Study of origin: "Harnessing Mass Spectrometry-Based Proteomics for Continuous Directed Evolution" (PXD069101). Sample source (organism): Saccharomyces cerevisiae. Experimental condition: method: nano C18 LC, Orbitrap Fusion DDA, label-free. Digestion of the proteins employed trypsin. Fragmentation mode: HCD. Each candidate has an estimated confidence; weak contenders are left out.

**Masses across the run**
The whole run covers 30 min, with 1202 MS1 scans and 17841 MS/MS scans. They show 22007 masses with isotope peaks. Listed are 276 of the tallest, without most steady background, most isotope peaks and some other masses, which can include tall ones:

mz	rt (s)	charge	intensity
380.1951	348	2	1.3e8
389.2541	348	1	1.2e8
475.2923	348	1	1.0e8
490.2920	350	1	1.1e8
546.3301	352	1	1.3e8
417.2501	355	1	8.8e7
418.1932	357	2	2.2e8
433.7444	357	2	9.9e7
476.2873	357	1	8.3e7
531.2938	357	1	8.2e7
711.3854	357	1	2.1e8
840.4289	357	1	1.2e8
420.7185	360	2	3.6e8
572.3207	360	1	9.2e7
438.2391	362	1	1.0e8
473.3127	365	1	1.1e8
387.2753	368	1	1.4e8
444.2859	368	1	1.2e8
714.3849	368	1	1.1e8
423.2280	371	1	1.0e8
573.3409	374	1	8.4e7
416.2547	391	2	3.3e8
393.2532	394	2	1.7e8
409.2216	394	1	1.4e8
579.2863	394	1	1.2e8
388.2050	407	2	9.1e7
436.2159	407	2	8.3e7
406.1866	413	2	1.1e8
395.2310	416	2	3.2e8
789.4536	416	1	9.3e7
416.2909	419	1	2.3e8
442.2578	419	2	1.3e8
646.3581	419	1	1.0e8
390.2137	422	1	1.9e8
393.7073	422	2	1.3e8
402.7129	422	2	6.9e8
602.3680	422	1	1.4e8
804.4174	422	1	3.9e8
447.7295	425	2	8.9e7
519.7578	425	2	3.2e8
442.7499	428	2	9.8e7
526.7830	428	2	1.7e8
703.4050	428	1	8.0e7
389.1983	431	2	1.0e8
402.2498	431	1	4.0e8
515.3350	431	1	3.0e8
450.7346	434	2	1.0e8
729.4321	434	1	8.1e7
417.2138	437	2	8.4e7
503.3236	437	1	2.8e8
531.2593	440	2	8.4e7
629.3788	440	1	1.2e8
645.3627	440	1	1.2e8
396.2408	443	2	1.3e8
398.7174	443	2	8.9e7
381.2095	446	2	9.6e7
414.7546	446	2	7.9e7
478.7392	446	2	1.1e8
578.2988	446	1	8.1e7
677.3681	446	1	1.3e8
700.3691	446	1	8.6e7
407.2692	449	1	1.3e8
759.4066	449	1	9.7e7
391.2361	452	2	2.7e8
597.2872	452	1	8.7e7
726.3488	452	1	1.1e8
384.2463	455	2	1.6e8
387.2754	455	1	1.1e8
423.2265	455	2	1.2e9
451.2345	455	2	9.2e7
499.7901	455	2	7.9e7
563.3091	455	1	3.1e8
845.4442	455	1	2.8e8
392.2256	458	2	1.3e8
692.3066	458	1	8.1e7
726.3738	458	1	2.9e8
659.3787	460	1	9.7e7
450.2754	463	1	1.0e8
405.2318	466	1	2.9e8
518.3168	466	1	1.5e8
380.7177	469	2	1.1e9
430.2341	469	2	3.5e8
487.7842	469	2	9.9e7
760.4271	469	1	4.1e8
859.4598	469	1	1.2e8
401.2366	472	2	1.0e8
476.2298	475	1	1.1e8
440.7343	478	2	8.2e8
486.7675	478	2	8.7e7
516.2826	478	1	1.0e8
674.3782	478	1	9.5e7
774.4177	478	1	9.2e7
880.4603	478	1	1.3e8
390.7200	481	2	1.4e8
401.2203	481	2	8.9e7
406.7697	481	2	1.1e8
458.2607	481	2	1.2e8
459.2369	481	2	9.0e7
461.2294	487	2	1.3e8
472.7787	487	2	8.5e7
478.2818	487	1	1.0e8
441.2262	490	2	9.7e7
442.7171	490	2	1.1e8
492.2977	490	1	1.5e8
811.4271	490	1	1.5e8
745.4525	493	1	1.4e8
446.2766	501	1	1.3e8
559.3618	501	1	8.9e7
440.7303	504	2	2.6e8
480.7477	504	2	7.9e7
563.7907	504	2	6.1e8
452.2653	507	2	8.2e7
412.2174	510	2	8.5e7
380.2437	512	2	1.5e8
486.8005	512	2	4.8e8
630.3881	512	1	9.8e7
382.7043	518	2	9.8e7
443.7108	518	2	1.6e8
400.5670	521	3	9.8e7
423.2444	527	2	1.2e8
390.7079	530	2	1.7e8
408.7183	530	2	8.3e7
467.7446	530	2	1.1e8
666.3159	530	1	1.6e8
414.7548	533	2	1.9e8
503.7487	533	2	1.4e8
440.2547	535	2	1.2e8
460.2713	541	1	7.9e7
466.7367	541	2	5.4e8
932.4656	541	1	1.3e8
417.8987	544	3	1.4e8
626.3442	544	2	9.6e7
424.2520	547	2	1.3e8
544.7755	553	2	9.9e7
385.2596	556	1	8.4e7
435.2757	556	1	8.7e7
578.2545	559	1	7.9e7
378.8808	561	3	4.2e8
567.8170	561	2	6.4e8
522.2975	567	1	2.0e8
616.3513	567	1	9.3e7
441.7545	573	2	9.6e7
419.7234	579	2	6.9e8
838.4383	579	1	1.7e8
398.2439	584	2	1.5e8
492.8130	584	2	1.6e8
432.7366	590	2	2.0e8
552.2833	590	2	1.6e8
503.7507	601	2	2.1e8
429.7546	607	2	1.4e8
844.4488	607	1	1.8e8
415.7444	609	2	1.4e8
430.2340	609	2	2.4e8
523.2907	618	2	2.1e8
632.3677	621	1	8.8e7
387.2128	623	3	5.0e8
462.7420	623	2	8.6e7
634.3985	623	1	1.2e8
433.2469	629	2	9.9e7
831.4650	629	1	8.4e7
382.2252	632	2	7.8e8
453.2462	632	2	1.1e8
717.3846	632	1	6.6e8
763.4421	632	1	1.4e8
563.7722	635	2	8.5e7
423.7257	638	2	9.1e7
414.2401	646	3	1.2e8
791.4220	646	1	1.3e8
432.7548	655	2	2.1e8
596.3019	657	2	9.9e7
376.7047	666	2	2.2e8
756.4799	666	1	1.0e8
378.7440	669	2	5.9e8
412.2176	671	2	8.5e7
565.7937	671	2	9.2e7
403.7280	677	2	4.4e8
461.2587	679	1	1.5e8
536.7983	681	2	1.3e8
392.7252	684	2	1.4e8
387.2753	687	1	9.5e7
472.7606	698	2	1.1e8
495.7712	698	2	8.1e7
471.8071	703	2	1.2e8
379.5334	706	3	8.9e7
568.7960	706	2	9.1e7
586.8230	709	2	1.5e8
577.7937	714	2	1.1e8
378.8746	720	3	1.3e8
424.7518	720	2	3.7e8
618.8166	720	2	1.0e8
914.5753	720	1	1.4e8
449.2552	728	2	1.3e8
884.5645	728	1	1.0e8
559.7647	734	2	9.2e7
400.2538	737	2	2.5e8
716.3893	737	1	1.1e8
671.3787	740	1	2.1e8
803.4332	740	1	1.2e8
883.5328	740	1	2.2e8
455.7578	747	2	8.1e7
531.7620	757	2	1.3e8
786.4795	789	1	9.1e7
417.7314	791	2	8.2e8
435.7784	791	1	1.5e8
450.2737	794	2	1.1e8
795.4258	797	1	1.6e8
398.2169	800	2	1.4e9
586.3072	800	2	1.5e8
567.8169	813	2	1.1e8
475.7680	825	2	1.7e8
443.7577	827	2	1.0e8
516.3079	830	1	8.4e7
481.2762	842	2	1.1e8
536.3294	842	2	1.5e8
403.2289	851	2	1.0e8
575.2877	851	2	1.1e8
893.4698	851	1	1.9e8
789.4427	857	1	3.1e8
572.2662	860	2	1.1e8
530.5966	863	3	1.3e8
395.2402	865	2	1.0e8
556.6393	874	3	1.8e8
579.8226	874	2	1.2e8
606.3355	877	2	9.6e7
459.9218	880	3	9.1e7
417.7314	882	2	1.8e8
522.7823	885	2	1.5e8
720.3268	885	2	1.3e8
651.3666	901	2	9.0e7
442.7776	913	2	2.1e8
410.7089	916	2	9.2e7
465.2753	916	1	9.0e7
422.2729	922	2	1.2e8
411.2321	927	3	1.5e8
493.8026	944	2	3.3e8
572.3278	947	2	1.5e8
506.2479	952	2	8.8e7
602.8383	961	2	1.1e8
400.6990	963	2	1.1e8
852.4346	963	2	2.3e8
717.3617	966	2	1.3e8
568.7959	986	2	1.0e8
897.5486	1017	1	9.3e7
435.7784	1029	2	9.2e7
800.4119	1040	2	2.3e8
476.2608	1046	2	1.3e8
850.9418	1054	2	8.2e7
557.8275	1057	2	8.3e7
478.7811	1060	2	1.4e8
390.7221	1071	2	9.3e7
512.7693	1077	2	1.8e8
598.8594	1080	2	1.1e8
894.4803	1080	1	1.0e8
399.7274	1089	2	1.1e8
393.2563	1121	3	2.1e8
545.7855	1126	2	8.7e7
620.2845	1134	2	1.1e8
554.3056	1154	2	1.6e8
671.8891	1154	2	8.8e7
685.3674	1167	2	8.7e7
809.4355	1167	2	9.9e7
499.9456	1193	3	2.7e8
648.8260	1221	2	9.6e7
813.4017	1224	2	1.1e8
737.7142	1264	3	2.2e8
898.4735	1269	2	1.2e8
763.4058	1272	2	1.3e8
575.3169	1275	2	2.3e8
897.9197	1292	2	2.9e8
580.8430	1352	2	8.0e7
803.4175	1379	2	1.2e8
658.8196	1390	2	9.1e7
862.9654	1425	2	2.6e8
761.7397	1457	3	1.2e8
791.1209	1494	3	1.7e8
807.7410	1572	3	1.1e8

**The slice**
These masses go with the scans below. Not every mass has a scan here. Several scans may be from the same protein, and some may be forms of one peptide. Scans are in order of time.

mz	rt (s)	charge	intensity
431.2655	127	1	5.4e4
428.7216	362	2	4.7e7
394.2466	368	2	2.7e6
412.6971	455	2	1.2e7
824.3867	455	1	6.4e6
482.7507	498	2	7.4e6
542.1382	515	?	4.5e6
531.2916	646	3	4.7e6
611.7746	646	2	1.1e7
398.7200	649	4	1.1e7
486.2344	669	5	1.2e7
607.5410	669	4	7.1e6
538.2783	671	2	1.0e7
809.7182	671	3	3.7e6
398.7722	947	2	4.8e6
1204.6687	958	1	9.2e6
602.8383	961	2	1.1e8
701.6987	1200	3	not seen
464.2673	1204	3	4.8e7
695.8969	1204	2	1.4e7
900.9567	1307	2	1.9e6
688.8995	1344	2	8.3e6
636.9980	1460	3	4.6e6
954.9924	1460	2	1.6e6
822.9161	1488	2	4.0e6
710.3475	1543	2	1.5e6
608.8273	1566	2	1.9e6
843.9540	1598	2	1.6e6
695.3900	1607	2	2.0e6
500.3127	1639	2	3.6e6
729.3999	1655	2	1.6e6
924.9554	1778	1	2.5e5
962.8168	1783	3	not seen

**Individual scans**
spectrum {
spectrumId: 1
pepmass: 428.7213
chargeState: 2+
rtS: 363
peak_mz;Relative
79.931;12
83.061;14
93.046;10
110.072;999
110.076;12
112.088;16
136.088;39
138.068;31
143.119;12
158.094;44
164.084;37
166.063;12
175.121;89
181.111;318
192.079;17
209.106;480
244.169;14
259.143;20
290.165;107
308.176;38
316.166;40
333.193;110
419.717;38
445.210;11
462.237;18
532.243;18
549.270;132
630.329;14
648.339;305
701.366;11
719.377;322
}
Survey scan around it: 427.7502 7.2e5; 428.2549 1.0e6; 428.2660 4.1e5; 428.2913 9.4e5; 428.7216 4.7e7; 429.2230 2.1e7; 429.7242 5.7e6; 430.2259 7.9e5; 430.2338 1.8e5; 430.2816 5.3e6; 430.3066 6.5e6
Top candidate: HAVSEGTR
ID confidence: 0.99
Source protein: Histone H2B.2 (HTB2, P02294) (or a close relative)
Fragment annotation: 175.12 y1, 333.19 y3, 462.24 y4, 549.27 y5, 648.34 y6, 719.38 y7, 209.11 b2, 308.18 b3, 158.09 y1-NH3, 259.14 y2-NH3, 316.17 y3-NH3, 445.21 y4-NH3, 532.24 y5-NH3, 630.33 y6-H2O, 701.37 y7-H2O, 290.17 b3-H2O, 181.11 a2, 419.72 precursor-H2O²⁺, 110.07 immonium H, 112.09 immonium R-NH3

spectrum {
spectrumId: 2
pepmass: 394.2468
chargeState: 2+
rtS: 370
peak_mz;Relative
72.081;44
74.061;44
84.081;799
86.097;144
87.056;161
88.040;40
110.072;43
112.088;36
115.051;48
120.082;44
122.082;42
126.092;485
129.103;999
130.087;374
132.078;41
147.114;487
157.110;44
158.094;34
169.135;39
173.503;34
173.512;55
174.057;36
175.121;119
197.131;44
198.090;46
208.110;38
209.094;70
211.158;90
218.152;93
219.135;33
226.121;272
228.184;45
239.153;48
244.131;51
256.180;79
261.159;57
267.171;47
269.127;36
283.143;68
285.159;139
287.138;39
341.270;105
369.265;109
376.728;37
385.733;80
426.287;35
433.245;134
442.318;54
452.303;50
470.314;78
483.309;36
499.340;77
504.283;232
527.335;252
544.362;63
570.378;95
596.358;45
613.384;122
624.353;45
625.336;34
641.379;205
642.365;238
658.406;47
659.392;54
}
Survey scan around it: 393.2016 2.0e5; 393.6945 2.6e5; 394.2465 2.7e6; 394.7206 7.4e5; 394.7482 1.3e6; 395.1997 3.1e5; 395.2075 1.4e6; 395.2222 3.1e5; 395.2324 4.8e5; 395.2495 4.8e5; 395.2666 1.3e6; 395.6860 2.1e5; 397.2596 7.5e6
Top candidate: RVITGNK
ID confidence: 0.98
Source protein: Small ribosomal subunit protein uS15 (RPS13, P05756)
Fragment annotation: 147.11 y1, 261.16 y2, 256.18 b2, 369.27 b3, 470.31 b4, 527.34 b5, 641.38 b6, 129.10 y1-H2O, 130.09 y1-NH3, 244.13 y2-NH3, 239.15 b2-NH3, 452.30 b4-H2O, 624.35 b6-NH3, 228.18 a2, 341.27 a3, 442.32 a4, 499.34 a5, 613.38 a6, 385.73 precursor-NH3²⁺, 72.08 immonium V, 74.06 immonium T, 84.08 immonium K-NH3, 86.10 immonium L/I, 87.06 immonium N, 112.09 immonium R-NH3

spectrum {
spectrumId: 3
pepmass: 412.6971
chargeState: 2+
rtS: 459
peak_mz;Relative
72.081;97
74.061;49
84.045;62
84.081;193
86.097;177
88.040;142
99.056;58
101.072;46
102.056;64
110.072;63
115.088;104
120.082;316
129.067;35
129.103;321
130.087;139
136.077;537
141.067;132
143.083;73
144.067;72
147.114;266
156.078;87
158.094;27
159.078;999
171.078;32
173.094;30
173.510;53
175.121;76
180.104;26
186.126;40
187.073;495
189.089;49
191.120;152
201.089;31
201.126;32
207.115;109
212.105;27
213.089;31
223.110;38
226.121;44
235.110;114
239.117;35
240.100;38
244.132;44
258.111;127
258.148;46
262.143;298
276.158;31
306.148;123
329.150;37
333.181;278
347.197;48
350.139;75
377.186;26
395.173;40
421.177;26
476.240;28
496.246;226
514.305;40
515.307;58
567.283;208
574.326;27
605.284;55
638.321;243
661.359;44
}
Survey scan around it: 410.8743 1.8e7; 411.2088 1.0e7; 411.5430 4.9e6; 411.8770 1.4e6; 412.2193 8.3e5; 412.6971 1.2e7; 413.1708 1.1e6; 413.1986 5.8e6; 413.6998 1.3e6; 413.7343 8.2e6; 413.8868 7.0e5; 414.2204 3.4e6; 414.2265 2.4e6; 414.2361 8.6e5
Top candidate: DAAAYADK
ID confidence: 0.99
Source protein: Magnesium-activated aldehyde dehydrogenase, cytosolic (ALD6, P54115)
Fragment annotation: 147.11 y1, 262.14 y2, 333.18 y3, 496.25 y4, 567.28 y5, 638.32 y6, 187.07 b2, 258.11 b3, 329.15 b4, 129.10 y1-H2O, 130.09 y1-NH3, 244.13 y2-H2O, 240.10 b3-H2O, 88.04 a1, 159.08 a2, 115.09 int AA-CO, 143.08 int AA, 207.12 int AY-CO, 235.11 int AY, 306.15 int AAY, 350.14 int YAD, 377.19 int AAAY, 421.18 int AYAD, 84.08 immonium K-NH3, 136.08 immonium Y

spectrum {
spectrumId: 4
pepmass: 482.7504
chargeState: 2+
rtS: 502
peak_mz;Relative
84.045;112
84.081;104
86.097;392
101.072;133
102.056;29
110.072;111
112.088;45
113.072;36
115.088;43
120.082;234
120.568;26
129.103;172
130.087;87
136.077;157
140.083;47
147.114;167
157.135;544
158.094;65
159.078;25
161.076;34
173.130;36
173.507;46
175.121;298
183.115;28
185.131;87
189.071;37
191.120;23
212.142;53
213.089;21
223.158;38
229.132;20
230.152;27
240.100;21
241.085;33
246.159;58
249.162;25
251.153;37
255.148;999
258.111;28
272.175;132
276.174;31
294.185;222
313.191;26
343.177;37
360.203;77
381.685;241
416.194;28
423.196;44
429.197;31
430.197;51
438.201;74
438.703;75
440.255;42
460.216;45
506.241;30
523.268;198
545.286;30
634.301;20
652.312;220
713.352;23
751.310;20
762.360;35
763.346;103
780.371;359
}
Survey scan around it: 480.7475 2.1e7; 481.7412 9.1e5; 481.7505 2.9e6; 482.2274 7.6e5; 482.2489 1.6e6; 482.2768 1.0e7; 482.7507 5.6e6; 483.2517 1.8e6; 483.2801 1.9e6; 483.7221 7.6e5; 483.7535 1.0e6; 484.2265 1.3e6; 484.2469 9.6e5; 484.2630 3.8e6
Top candidate: AIQEYNAR
ID confidence: 0.99
Source protein: ARS-binding factor 2, mitochondrial (ABF2, Q02486)
Fragment annotation: 175.12 y1, 246.16 y2, 360.20 y3, 523.27 y4, 652.31 y5, 780.37 y6, 185.13 b2, 313.19 b3, 158.09 y1-NH3, 229.13 y2-NH3, 343.18 y3-NH3, 506.24 y4-NH3, 634.30 y5-H2O, 762.36 y6-H2O, 763.35 y6-NH3, 381.69 y6-H2O²⁺, 157.14 a2, 240.10 int QE-H2O, 258.11 int QE, 84.05 immonium E-H2O, 86.10 immonium L/I, 101.07 immonium Q, 102.06 immonium E, 112.09 immonium R-NH3, 136.08 immonium Y

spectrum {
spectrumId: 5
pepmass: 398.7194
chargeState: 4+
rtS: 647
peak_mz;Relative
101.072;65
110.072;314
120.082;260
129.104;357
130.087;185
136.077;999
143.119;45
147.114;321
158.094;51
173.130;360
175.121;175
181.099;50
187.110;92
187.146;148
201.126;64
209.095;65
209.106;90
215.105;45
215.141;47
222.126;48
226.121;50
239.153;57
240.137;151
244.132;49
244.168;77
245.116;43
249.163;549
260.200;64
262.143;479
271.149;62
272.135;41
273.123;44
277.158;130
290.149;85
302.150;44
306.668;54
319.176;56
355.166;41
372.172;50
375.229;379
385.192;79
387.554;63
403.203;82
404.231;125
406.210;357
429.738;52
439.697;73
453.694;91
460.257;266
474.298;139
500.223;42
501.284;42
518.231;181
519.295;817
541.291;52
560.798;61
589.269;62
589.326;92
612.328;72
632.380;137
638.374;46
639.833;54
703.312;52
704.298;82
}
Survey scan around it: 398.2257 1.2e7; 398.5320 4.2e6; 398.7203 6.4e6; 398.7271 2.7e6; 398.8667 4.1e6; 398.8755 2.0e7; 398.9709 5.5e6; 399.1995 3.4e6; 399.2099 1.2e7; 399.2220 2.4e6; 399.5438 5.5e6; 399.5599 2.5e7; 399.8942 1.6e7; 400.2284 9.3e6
Top candidate: ITVGTHEENTHLIK
ID confidence: 0.90
Source protein: Histidinol-phosphate aminotransferase (HIS5, P07172)
Fragment annotation: 147.11 y1, 260.20 y2, 187.15 y3²⁺, 560.80 y9²⁺, 639.83 y11²⁺, 215.14 b2, 129.10 y1-H2O, 130.09 y1-NH3, 110.07 immonium H

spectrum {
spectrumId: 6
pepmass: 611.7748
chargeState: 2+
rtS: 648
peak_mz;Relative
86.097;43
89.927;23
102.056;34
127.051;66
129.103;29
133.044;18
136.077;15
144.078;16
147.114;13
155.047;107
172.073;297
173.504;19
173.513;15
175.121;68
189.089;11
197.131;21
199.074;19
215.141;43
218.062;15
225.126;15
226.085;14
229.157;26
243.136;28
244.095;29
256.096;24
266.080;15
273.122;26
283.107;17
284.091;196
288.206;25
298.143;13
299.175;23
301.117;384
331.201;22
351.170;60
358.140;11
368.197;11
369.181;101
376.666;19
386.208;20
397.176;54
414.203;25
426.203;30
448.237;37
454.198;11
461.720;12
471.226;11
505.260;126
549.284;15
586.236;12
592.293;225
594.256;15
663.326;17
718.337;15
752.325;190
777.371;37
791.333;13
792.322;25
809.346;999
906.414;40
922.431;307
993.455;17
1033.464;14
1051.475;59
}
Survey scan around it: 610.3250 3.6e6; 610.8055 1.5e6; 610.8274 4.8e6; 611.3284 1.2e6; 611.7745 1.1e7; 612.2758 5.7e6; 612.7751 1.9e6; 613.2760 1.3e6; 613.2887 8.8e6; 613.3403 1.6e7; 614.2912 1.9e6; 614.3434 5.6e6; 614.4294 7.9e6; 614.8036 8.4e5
Top candidate: GNELGC[Carbamidomethyl]SGC[Carbamidomethyl]LR
ID confidence: 0.99
Source protein: Histidinol-phosphate aminotransferase (HIS5, P07172)
Fragment annotation: 175.12 y1, 288.21 y2, 448.24 y3, 505.26 y4, 592.29 y5, 752.33 y6, 376.67 y6²⁺, 809.35 y7, 922.43 y8, 461.72 y8²⁺, 1051.48 y9, 172.07 b2, 301.12 b3, 414.20 b4, 471.23 b5, 791.33 y7-H2O, 792.32 y7-NH3, 1033.46 y9-H2O, 155.05 b2-NH3, 283.11 b3-H2O, 284.09 b3-NH3, 397.18 b4-NH3, 454.20 b5-NH3, 144.08 a2, 273.12 a3, 386.21 a4, 215.14 int EL-CO, 218.06 int GC[Carbamidomethyl], 225.13 int EL-H2O, 226.09 int NE-H2O, 243.14 int EL, 244.10 int NE, 86.10 immonium L/I, 102.06 immonium E, 133.04 immonium C(cam)

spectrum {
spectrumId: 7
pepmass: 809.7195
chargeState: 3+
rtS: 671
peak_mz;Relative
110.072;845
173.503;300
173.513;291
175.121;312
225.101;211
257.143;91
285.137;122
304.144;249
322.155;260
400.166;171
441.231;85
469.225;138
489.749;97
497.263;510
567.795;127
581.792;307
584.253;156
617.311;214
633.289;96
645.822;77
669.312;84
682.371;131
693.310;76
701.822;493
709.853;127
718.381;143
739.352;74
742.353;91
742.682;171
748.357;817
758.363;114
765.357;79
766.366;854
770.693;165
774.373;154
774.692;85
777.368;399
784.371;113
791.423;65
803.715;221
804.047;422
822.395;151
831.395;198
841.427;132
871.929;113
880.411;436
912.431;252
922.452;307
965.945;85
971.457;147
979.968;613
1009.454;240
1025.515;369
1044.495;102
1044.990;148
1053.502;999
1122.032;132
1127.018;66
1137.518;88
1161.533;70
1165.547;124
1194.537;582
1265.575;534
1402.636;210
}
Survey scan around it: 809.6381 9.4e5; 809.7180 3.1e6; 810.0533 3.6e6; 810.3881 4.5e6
Top candidate: PSHFDTVQLHAGQENPGDNAHR
ID confidence: 0.99
Source protein: Homocysteine/cysteine synthase (MET17, P06106)
Fragment annotation: 175.12 y1, 497.26 y4, 669.31 y6, 766.37 y7, 880.41 y8, 1009.45 y9, 1137.52 y10, 1194.54 y11, 1265.58 y12, 633.29 y12²⁺, 1402.64 y13, 701.82 y13²⁺, 758.36 y14²⁺, 822.40 y15²⁺, 871.93 y16²⁺, 922.45 y17²⁺, 979.97 y18²⁺, 1053.50 y19²⁺, 1122.03 y20²⁺, 1165.55 y21²⁺, 777.37 y21³⁺, 322.16 b3, 469.23 b4, 584.25 b5, 784.37 b7, 912.43 b8, 1025.52 b9, 581.79 b10²⁺, 617.31 b11²⁺, 645.82 b12²⁺, 709.85 b13²⁺, 774.37 b14²⁺, 831.40 b15²⁺, 965.95 b18²⁺, 1127.02 b21²⁺, 748.36 y7-H2O, 693.31 y13-NH3²⁺, 971.46 y18-NH3²⁺, 1044.50 y19-H2O²⁺, 1044.99 y19-NH3²⁺, 304.14 b3-H2O, 441.23 a4, 803.72 precursor-H2O³⁺, 804.05 precursor-NH3³⁺, 225.10 int SH, 257.14 int HF-CO, 285.14 int HF, 400.17 int HFD, 110.07 immonium H

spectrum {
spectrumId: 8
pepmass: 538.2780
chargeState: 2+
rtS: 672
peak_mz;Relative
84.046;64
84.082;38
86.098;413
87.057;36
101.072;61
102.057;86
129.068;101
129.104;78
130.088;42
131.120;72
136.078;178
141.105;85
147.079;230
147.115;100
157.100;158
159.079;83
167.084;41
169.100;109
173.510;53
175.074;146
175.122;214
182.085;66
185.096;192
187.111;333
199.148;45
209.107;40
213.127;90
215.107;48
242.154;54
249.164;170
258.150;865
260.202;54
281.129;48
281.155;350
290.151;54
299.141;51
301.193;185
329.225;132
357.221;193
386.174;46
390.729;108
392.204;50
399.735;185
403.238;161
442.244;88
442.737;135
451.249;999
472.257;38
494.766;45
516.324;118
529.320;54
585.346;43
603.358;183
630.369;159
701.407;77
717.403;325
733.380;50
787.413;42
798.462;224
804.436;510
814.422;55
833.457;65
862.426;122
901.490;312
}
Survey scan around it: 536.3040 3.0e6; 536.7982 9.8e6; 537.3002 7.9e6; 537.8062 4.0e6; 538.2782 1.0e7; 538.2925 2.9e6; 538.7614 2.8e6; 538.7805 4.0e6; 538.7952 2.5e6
Top candidate: SSPSNSILDR
ID confidence: 0.99
Source protein: Multifunctional tryptophan biosynthesis protein (TRP3, P00937)
Fragment annotation: 175.12 y1, 290.15 y2, 403.24 y3, 516.32 y4, 603.36 y5, 717.40 y6, 804.44 y7, 901.49 y8, 451.25 y8²⁺, 494.77 y9²⁺, 175.07 b2, 585.35 y5-H2O, 787.41 y7-NH3, 442.24 y8-H2O²⁺, 442.74 y8-NH3²⁺, 147.08 a2, 157.10 int SP-CO, 167.08 int SP-H2O, 185.10 int SP, 281.13 int PSN-H2O, 299.14 int PSN, 386.17 int SPSN, 86.10 immonium L/I, 87.06 immonium N

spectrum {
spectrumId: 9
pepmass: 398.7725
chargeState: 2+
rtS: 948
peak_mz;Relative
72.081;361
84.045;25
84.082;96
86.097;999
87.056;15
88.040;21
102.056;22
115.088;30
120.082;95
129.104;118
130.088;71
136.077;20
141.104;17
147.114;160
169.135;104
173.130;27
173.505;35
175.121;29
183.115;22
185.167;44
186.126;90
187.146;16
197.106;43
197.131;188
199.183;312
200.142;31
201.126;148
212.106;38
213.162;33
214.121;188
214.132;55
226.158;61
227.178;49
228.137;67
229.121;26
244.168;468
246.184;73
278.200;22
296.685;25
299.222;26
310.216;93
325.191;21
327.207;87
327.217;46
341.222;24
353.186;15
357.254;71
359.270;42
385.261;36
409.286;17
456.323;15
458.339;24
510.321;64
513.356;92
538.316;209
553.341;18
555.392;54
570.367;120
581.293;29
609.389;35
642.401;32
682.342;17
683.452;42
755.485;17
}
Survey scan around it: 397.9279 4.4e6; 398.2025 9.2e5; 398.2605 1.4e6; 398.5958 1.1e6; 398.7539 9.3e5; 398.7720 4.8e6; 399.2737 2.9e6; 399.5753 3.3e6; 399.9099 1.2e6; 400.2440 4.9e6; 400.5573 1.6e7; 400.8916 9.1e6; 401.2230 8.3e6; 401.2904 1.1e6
Top candidate: LNLVPIK
ID confidence: 0.70
Could also be: LNLVIPK - 0.20
Source protein: Protein RIF2 (RIF2, Q06208), if the peptide is right
Fragment annotation for the leading candidate: 147.11 y1, 357.25 y3, 456.32 y4, 683.45 y6, 228.14 b2, 341.22 b3, 129.10 y1-H2O, 130.09 y1-NH3, 200.14 a2, 310.22 int LVP, 327.21 int NLV, 72.08 immonium V, 84.08 immonium K-NH3, 86.10 immonium L/I, 87.06 immonium N

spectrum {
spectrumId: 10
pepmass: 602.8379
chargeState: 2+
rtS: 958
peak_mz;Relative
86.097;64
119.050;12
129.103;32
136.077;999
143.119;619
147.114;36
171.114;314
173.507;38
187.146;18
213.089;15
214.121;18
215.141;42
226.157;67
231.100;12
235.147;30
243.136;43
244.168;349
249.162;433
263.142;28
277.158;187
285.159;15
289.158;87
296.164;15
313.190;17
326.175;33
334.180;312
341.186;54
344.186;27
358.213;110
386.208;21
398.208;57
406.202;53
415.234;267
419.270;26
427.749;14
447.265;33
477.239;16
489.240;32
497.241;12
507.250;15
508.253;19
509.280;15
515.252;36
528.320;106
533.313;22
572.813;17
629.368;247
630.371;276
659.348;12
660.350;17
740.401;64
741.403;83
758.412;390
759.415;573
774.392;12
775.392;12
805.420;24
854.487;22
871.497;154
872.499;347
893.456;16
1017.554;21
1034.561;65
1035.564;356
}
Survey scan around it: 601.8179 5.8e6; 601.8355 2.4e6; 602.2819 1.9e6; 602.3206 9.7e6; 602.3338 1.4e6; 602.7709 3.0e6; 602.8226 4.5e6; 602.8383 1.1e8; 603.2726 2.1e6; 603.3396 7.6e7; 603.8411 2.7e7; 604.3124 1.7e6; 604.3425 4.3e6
Top candidate: AVYLETIGNPK
ID confidence: 0.99
Source protein: Homocysteine/cysteine synthase (MET17, P06106)
Fragment annotation: 147.11 y1, 244.17 y2, 358.21 y3, 415.23 y4, 528.32 y5, 629.37 y6, 758.41 y7, 871.50 y8, 1034.56 y9, 171.11 b2, 334.18 b3, 447.27 b4, 129.10 y1-H2O, 226.16 y2-H2O, 341.19 y3-NH3, 398.21 y4-NH3, 740.40 y7-H2O, 659.35 b6-H2O, 143.12 a2, 419.27 a4, 187.15 int TI-CO, 213.09 int ET-H2O, 215.14 int TI, 231.10 int ET, 235.15 int VY-CO, 243.14 int LE, 249.16 int YL-CO, 263.14 int VY, 277.16 int YL, 285.16 int IGN, 326.18 int LET-H2O, 344.19 int LET, 386.21 int TIGN, 406.20 int YLE, 507.25 int YLET, 86.10 immonium L/I, 136.08 immonium Y

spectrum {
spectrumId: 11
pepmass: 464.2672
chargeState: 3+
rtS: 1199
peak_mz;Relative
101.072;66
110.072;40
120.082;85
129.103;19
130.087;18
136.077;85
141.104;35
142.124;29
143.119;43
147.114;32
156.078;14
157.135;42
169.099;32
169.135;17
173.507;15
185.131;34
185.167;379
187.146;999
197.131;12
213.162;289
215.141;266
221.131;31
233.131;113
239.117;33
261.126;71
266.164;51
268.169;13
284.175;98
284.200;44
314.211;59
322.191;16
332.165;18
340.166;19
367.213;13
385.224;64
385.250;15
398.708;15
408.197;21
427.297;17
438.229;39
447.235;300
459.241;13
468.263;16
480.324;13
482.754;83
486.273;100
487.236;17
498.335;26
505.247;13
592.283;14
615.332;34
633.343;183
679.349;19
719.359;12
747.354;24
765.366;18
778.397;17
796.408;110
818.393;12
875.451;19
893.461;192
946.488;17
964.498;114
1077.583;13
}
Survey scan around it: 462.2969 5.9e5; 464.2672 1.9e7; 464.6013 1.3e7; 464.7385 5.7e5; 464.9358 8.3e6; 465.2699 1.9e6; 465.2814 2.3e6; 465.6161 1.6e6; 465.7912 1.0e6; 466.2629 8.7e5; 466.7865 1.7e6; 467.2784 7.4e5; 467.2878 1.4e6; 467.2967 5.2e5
Top candidate: TLVIAPYFTTHK
ID confidence: 0.99
Source protein: Homocysteine/cysteine synthase (MET17, P06106)
Fragment annotation: 147.11 y1, 284.18 y2, 385.22 y3, 486.27 y4, 633.34 y5, 796.41 y6, 398.71 y6²⁺, 893.46 y7, 447.24 y7²⁺, 964.50 y8, 482.75 y8²⁺, 1077.58 y9, 215.14 b2, 314.21 b3, 427.30 b4, 498.34 b5, 129.10 y1-H2O, 130.09 y1-NH3, 266.16 y2-H2O, 367.21 y3-H2O, 468.26 y4-H2O, 615.33 y5-H2O, 778.40 y6-H2O, 875.45 y7-H2O, 438.23 y7-H2O²⁺, 946.49 y8-H2O, 197.13 b2-H2O, 480.32 b5-H2O, 187.15 a2, 141.10 int AP-CO, 157.14 int IA-CO, 169.10 int AP, 185.13 int IA, 185.17 int LV-CO, 213.16 int LV, 233.13 int PY-CO, 239.12 int TH, 261.13 int PY, 284.20 int VIA, 332.17 int APY, 340.17 int TTH, 408.20 int PYF, 487.24 int FTTH, 747.35 int PYFTTH, 110.07 immonium H, 120.08 immonium F, 136.08 immonium Y

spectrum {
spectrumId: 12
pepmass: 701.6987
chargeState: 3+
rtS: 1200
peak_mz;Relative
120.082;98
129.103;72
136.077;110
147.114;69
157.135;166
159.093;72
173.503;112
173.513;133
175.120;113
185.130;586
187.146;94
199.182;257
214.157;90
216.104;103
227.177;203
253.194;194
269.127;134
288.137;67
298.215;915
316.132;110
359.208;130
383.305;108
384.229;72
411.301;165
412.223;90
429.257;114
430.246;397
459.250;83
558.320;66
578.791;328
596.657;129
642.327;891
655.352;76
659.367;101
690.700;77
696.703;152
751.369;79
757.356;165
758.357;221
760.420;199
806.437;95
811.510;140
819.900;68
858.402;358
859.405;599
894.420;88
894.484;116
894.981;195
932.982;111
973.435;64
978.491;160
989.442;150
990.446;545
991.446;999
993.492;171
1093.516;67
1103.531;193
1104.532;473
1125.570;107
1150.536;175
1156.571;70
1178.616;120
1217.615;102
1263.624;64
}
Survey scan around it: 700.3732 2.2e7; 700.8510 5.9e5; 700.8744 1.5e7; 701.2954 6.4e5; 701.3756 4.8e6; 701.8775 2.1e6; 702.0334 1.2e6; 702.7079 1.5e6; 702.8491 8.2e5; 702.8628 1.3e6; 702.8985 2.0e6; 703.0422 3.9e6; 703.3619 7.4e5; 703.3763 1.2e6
Top candidate: WEPGNPIAITGAHTDSPALR
ID confidence: 0.90
Source protein: Aspartyl aminopeptidase 4 (APE4, P38821)
Fragment annotation: 175.12 y1, 1125.57 y11, 655.35 y13²⁺, 760.42 y15²⁺, 894.48 y18²⁺, 596.66 y18³⁺, 316.13 b2, 288.14 a2, 159.09 immonium W, 894.98 y18²⁺+i

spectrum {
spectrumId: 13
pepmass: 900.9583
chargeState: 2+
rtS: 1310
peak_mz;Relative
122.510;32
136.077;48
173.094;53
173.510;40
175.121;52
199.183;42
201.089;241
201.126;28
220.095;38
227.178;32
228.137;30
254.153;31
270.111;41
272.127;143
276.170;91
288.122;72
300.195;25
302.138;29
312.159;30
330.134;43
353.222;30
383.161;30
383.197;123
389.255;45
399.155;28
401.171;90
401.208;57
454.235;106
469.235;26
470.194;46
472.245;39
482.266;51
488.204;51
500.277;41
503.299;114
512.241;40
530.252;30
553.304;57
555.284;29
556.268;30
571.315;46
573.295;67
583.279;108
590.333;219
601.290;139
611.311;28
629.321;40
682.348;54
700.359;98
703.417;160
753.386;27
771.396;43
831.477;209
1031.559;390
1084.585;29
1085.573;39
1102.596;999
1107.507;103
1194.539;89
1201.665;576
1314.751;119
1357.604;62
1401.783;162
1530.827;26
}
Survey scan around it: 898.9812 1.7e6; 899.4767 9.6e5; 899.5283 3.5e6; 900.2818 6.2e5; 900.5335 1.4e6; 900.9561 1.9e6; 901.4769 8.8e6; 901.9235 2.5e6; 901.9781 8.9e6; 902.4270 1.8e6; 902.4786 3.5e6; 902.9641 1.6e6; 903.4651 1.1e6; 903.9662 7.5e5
Top candidate: no peptide assigned

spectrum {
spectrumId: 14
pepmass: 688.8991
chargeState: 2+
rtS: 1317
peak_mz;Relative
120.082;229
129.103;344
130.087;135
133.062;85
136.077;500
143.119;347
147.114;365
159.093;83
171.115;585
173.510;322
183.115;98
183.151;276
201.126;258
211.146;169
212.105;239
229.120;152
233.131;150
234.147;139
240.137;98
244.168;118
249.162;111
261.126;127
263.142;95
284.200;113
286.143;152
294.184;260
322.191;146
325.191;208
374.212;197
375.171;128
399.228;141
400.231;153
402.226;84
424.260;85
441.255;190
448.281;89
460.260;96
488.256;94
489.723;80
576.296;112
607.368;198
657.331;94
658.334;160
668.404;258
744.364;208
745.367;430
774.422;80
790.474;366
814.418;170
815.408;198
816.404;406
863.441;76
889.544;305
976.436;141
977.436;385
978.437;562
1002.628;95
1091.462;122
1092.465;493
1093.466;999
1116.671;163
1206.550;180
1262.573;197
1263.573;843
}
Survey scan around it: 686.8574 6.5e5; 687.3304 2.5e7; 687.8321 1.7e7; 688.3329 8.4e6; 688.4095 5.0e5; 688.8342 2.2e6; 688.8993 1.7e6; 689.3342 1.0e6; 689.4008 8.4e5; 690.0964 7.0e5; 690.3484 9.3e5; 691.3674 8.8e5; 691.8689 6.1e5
Top candidate: YPNLVTLQTLSK
ID confidence: 0.99
Source protein: Histidinol-phosphate aminotransferase (HIS5, P07172)
Fragment annotation: 147.11 y1, 234.15 y2, 448.28 y4, 790.47 y7, 889.54 y8, 1002.63 y9, 1116.67 y10, 607.37 y11²⁺, 261.13 b2, 375.17 b3, 488.26 b4, 129.10 y1-H2O, 130.09 y1-NH3, 233.13 a2, 460.26 a4, 136.08 immonium Y

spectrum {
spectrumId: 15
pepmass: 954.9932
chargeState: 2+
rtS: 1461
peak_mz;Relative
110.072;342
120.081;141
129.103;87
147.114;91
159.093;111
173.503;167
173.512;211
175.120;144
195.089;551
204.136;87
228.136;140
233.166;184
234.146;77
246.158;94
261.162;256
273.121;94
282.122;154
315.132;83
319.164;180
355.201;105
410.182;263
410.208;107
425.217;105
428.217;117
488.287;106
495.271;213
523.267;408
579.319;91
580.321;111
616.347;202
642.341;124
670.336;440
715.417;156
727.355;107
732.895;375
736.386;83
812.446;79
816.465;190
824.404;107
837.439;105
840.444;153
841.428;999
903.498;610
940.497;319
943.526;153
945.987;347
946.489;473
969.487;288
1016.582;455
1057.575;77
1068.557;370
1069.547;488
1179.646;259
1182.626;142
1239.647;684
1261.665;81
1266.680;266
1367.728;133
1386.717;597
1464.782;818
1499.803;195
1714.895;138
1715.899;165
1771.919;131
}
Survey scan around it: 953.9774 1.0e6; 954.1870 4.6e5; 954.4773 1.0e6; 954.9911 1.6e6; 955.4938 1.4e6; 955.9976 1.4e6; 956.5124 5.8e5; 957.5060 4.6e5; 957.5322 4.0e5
Top candidate: HGSQLFGLEVPGYVYSR
ID confidence: 0.99
Source protein: Homocysteine/cysteine synthase (MET17, P06106)
Fragment annotation: 175.12 y1, 425.22 y3, 841.43 y7, 940.50 y8, 1069.55 y9, 1182.63 y10, 1239.65 y11, 1386.72 y12, 1499.80 y13, 1714.90 y15, 1771.92 y16, 195.09 b2, 282.12 b3, 410.18 b4, 523.27 b5, 670.34 b6, 727.36 b7, 840.44 b8, 969.49 b9, 1068.56 b10, 495.27 a5, 642.34 a6, 812.45 a8, 945.99 precursor-H2O²⁺, 233.17 int LF-CO, 261.16 int LF, 273.12 int GSQ, 110.07 immonium H, 120.08 immonium F, 946.49 precursor-H2O²⁺+i, 1715.90 y15+i

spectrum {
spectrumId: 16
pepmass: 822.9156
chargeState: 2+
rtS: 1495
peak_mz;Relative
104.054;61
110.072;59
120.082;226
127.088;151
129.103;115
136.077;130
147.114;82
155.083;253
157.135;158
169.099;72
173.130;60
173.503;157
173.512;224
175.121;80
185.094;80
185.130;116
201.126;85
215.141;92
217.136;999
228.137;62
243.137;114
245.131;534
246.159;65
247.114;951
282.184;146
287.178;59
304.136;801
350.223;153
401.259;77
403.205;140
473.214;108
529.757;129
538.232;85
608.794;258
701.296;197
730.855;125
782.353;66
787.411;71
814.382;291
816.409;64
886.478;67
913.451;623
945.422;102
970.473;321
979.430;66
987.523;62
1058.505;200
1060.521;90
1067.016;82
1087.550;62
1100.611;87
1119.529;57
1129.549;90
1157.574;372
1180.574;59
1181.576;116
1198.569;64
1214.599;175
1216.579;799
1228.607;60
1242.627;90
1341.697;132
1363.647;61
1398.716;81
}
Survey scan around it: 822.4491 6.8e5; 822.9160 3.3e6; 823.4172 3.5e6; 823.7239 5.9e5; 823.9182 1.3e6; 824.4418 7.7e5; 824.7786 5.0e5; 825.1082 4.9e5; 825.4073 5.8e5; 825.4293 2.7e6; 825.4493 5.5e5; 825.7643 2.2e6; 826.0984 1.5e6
Top candidate: LAPFPTSDHYLVGPM
ID confidence: 0.99
Source protein: Regulation of enolase protein 1 (REE1, P40893)
Fragment annotation: 247.11 y2, 304.14 y3, 403.21 y4, 816.41 y7, 1119.53 y10, 1216.58 y11, 608.79 y11²⁺, 1363.65 y12, 730.86 y13²⁺, 185.13 b2, 282.18 b3, 1129.55 b10, 1242.63 b11, 1341.70 b12, 1398.72 b13, 1198.57 y11-H2O, 157.14 a2, 127.09 int GP-CO, 155.08 int GP, 169.10 int AP, 217.14 int PF-CO, 245.13 int PF, 538.23 int PTSDH, 701.30 int PTSDHY, 104.05 immonium M, 110.07 immonium H, 120.08 immonium F, 136.08 immonium Y

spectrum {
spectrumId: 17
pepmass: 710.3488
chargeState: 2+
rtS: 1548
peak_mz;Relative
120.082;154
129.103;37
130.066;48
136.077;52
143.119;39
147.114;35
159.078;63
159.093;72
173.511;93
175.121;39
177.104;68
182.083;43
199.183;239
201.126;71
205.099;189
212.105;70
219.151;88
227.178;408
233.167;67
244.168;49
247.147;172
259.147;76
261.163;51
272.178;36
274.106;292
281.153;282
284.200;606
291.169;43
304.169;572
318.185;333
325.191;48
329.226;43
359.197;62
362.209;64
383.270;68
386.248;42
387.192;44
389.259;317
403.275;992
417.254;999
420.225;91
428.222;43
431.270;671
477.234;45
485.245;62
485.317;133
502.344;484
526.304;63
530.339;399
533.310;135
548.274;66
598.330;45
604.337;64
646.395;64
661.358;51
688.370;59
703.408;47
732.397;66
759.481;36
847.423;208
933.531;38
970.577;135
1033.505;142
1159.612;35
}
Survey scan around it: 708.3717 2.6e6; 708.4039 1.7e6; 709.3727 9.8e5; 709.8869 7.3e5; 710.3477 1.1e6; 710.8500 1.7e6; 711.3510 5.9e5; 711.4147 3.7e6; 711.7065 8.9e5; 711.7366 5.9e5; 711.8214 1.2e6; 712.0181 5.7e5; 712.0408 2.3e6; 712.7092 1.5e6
Top candidate: TGDLWDALADASGK
ID confidence: 0.90
Source protein: Alanine/arginine aminopeptidase (AAP1, P37898)
Fragment annotation: 147.11 y1, 291.17 y3, 362.21 y4, 477.23 y5, 548.27 y6, 661.36 y7, 732.40 y8, 847.42 y9, 1033.51 y10, 159.08 b2, 274.11 b3, 387.19 b4, 129.10 y1-H2O, 359.20 a4, 159.09 immonium W

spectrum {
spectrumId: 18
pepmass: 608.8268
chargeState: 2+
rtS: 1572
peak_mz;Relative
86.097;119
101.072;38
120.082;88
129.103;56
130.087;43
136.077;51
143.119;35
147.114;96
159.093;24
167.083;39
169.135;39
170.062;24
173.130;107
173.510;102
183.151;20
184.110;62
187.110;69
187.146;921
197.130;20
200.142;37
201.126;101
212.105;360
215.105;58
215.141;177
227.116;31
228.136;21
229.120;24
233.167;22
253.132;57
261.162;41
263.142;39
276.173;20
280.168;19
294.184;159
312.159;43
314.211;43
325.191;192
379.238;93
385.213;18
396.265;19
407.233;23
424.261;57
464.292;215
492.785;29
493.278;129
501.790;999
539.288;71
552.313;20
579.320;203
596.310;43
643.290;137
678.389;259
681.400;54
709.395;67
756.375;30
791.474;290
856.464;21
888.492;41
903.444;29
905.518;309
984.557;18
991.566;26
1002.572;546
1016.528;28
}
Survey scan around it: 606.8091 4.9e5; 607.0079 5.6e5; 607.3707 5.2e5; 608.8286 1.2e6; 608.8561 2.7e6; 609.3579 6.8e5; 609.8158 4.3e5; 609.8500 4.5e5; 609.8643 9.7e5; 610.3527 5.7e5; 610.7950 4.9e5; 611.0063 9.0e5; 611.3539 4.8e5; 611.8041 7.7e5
Top candidate: TVLFLPGFDHA
ID confidence: 0.65
Source protein: Valine--tRNA ligase, mitochondrial (VAS1, P07806), if the peptide is right
Fragment annotation: 227.12 y2, 643.29 y6, 756.38 y7, 903.44 y8, 1016.53 y9, 201.13 b2, 314.21 b3, 173.13 a2, 86.10 immonium L/I, 120.08 immonium F

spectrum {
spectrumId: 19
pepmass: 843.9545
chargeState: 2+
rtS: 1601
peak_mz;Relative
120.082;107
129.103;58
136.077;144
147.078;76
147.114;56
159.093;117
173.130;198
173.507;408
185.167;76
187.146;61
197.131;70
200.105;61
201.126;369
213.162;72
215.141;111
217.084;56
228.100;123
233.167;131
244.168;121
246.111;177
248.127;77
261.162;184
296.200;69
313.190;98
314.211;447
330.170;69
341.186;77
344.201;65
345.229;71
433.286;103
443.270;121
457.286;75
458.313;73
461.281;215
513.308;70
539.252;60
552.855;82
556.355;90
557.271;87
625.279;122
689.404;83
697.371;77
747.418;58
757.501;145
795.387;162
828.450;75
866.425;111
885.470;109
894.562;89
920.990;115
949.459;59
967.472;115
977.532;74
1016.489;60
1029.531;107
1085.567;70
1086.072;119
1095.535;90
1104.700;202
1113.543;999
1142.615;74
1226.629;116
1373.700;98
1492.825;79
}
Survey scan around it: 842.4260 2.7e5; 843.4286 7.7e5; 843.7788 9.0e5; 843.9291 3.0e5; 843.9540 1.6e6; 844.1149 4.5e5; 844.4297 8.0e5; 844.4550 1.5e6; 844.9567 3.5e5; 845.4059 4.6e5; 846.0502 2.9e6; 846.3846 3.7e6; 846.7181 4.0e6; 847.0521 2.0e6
Top candidate: no reliable match

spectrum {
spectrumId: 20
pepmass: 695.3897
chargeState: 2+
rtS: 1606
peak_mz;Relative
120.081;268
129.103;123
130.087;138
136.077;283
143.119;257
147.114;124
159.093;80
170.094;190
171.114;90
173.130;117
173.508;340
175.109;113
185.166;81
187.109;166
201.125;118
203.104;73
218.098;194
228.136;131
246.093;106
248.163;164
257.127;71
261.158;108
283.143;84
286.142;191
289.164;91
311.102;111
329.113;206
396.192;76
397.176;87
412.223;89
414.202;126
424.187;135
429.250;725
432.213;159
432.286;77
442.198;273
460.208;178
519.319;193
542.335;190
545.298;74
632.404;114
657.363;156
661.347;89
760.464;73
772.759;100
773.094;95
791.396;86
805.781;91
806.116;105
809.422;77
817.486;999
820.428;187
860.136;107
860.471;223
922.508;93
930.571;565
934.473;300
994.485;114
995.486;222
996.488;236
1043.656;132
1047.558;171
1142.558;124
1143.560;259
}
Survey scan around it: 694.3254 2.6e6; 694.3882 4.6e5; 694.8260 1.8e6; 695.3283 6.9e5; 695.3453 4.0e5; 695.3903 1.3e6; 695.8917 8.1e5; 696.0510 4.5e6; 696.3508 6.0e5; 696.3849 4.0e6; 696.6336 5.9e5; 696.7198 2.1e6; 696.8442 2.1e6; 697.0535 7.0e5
Top candidate: N[Deamidated]GSSLLGQISAITK
ID confidence: 0.98
Source protein: rRNA biogenesis protein RRP5 (RRP5, Q05022)
Fragment annotation: 147.11 y1, 248.16 y2, 432.29 y4, 519.32 y5, 632.40 y6, 760.46 y7, 817.49 y8, 930.57 y9, 1043.66 y10, 460.21 b5, 129.10 y1-H2O, 130.09 y1-NH3, 329.11 b4-H2O, 442.20 b5-H2O, 432.21 a5

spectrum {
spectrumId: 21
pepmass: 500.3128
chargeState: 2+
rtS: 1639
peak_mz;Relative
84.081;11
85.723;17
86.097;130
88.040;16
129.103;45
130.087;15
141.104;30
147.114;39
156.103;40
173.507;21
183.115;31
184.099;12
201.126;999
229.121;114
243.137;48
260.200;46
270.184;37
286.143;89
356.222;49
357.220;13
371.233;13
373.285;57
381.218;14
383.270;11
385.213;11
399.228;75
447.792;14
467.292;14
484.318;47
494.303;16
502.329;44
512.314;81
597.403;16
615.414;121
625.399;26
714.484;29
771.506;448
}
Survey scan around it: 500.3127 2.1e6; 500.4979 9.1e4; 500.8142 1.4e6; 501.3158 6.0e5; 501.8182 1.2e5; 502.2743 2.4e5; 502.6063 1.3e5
Top candidate: DIGVLELLK
ID confidence: 0.99
Source protein: CCR4-associated factor 16 (CAF16, P43569)
Fragment annotation: 147.11 y1, 260.20 y2, 373.29 y3, 502.33 y4, 615.41 y5, 714.48 y6, 771.51 y7, 229.12 b2, 286.14 b3, 385.21 b4, 129.10 y1-H2O, 130.09 y1-NH3, 484.32 y4-H2O, 597.40 y5-H2O, 88.04 a1, 201.13 a2, 357.22 a4, 243.14 int LE, 270.18 int IGV, 356.22 int LEL, 383.27 int IGVL, 399.23 int GVLE, 84.08 immonium K-NH3, 86.10 immonium L/I

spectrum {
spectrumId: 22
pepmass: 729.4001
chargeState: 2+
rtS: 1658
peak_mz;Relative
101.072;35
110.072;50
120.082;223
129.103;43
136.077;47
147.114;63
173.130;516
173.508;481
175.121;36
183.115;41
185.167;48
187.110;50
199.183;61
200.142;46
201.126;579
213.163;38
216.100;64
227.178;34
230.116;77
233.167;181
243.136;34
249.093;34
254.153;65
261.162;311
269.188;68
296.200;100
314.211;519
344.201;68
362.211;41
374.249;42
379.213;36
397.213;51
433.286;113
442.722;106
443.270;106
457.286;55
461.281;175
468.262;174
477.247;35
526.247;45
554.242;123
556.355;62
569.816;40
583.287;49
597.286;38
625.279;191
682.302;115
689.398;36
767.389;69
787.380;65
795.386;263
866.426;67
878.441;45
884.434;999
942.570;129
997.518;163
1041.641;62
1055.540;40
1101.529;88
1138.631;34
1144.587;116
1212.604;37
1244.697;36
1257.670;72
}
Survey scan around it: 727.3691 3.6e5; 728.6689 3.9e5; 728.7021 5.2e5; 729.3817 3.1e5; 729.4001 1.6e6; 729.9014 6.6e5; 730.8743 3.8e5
Top candidate: TVLFLPGFDHAGIA
ID confidence: 0.99
Source protein: Valine--tRNA ligase, mitochondrial (VAS1, P07806)
Fragment annotation: 468.26 y5, 583.29 y6, 787.38 y8, 884.43 y9, 442.72 y9²⁺, 997.52 y10, 1144.59 y11, 1257.67 y12, 201.13 b2, 314.21 b3, 461.28 b4, 866.43 y9-H2O, 183.12 b2-H2O, 296.20 b3-H2O, 443.27 b4-H2O, 556.36 b5-H2O, 173.13 a2, 433.29 a4, 185.17 int VL-CO, 213.16 int VL, 233.17 int LF-CO, 261.16 int LF, 374.25 int LFL, 379.21 int HAGI, 554.24 int PGFDH, 625.28 int PGFDHA, 110.07 immonium H, 120.08 immonium F

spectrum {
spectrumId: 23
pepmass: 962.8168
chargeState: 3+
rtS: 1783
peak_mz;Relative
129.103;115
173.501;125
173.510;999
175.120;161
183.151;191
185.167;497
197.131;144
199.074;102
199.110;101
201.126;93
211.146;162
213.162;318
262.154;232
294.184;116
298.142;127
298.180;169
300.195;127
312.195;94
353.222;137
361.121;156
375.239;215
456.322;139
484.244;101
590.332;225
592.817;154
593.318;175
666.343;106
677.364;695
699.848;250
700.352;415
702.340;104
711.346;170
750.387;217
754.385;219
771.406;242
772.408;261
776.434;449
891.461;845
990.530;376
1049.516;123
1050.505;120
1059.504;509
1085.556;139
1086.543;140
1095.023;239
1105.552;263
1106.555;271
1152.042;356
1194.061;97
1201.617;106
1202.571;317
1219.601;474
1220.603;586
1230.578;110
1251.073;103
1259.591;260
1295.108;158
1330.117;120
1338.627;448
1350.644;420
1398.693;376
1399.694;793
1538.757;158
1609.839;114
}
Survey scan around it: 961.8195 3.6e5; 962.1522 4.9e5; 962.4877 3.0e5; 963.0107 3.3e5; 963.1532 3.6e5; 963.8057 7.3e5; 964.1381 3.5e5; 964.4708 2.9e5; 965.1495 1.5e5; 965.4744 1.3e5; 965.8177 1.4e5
Top candidate: VLSANTTAPFSVESVM[Oxidation]DDIDVSSQLSR with an M+2 precursor
ID confidence: 0.90
Source protein: Heat shock protein homolog SSE2 (SSE2, P32590)
Fragment annotation: 175.12 y1, 262.15 y2, 375.24 y3, 590.33 y5, 677.36 y6, 776.43 y7, 891.46 y8, 213.16 b2, 300.20 b3, 353.22 b4-H2O, 185.17 a2

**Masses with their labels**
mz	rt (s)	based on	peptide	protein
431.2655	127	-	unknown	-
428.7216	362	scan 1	HAVSEGTR	HTB2 (or a close relative)
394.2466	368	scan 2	RVITGNK	RPS13
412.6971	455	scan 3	DAAAYADK	ALD6
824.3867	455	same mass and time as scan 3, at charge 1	DAAAYADK	ALD6
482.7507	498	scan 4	AIQEYNAR	ABF2
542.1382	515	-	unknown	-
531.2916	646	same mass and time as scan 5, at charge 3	ITVGTHEENTHLIK	HIS5
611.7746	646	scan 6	GNELGC[Carbamidomethyl]SGC[Carbamidomethyl]LR	HIS5
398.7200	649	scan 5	ITVGTHEENTHLIK	HIS5
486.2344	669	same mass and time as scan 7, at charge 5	PSHFDTVQLHAGQENPGDNAHR	MET17
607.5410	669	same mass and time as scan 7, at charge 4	PSHFDTVQLHAGQENPGDNAHR	MET17
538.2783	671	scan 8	SSPSNSILDR	TRP3
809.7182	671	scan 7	PSHFDTVQLHAGQENPGDNAHR	MET17
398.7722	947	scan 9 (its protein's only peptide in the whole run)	LNLVPIK (uncertain)	RIF2, if the peptide is right (rests on one peptide)
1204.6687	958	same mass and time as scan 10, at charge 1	AVYLETIGNPK	MET17
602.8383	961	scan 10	AVYLETIGNPK	MET17
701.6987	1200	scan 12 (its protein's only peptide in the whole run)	WEPGNPIAITGAHTDSPALR	APE4 (rests on one peptide)
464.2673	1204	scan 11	TLVIAPYFTTHK	MET17
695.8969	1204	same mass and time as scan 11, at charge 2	TLVIAPYFTTHK	MET17
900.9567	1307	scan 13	unknown	-
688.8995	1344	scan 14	YPNLVTLQTLSK	HIS5
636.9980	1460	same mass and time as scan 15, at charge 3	HGSQLFGLEVPGYVYSR	MET17
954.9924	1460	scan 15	HGSQLFGLEVPGYVYSR	MET17
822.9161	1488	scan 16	LAPFPTSDHYLVGPM	REE1
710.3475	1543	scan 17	TGDLWDALADASGK	AAP1
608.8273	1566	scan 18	TVLFLPGFDHA (uncertain)	VAS1, if the peptide is right
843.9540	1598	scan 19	unknown	-
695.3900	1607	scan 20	N[Deamidated]GSSLLGQISAITK	RRP5
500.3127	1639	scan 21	DIGVLELLK	CAF16
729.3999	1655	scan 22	TVLFLPGFDHAGIA	VAS1
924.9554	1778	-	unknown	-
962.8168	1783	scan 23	VLSANTTAPFSVESVM[Oxidation]DDIDVSSQLSR with an M+2 precursor	SSE2

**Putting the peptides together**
- Scans 5, 6 and 14: 3 peptides of Histidinol-phosphate aminotransferase (HIS5, P07172). These scans cover residues 219-230 and 349-373 of its 385 residues.
- Scans 7, 10, 11 and 15: 4 peptides of Homocysteine/cysteine synthase (MET17, P06106). These scans cover residues 2-23, 42-58, 150-160 and 387-398 of its 444 residues.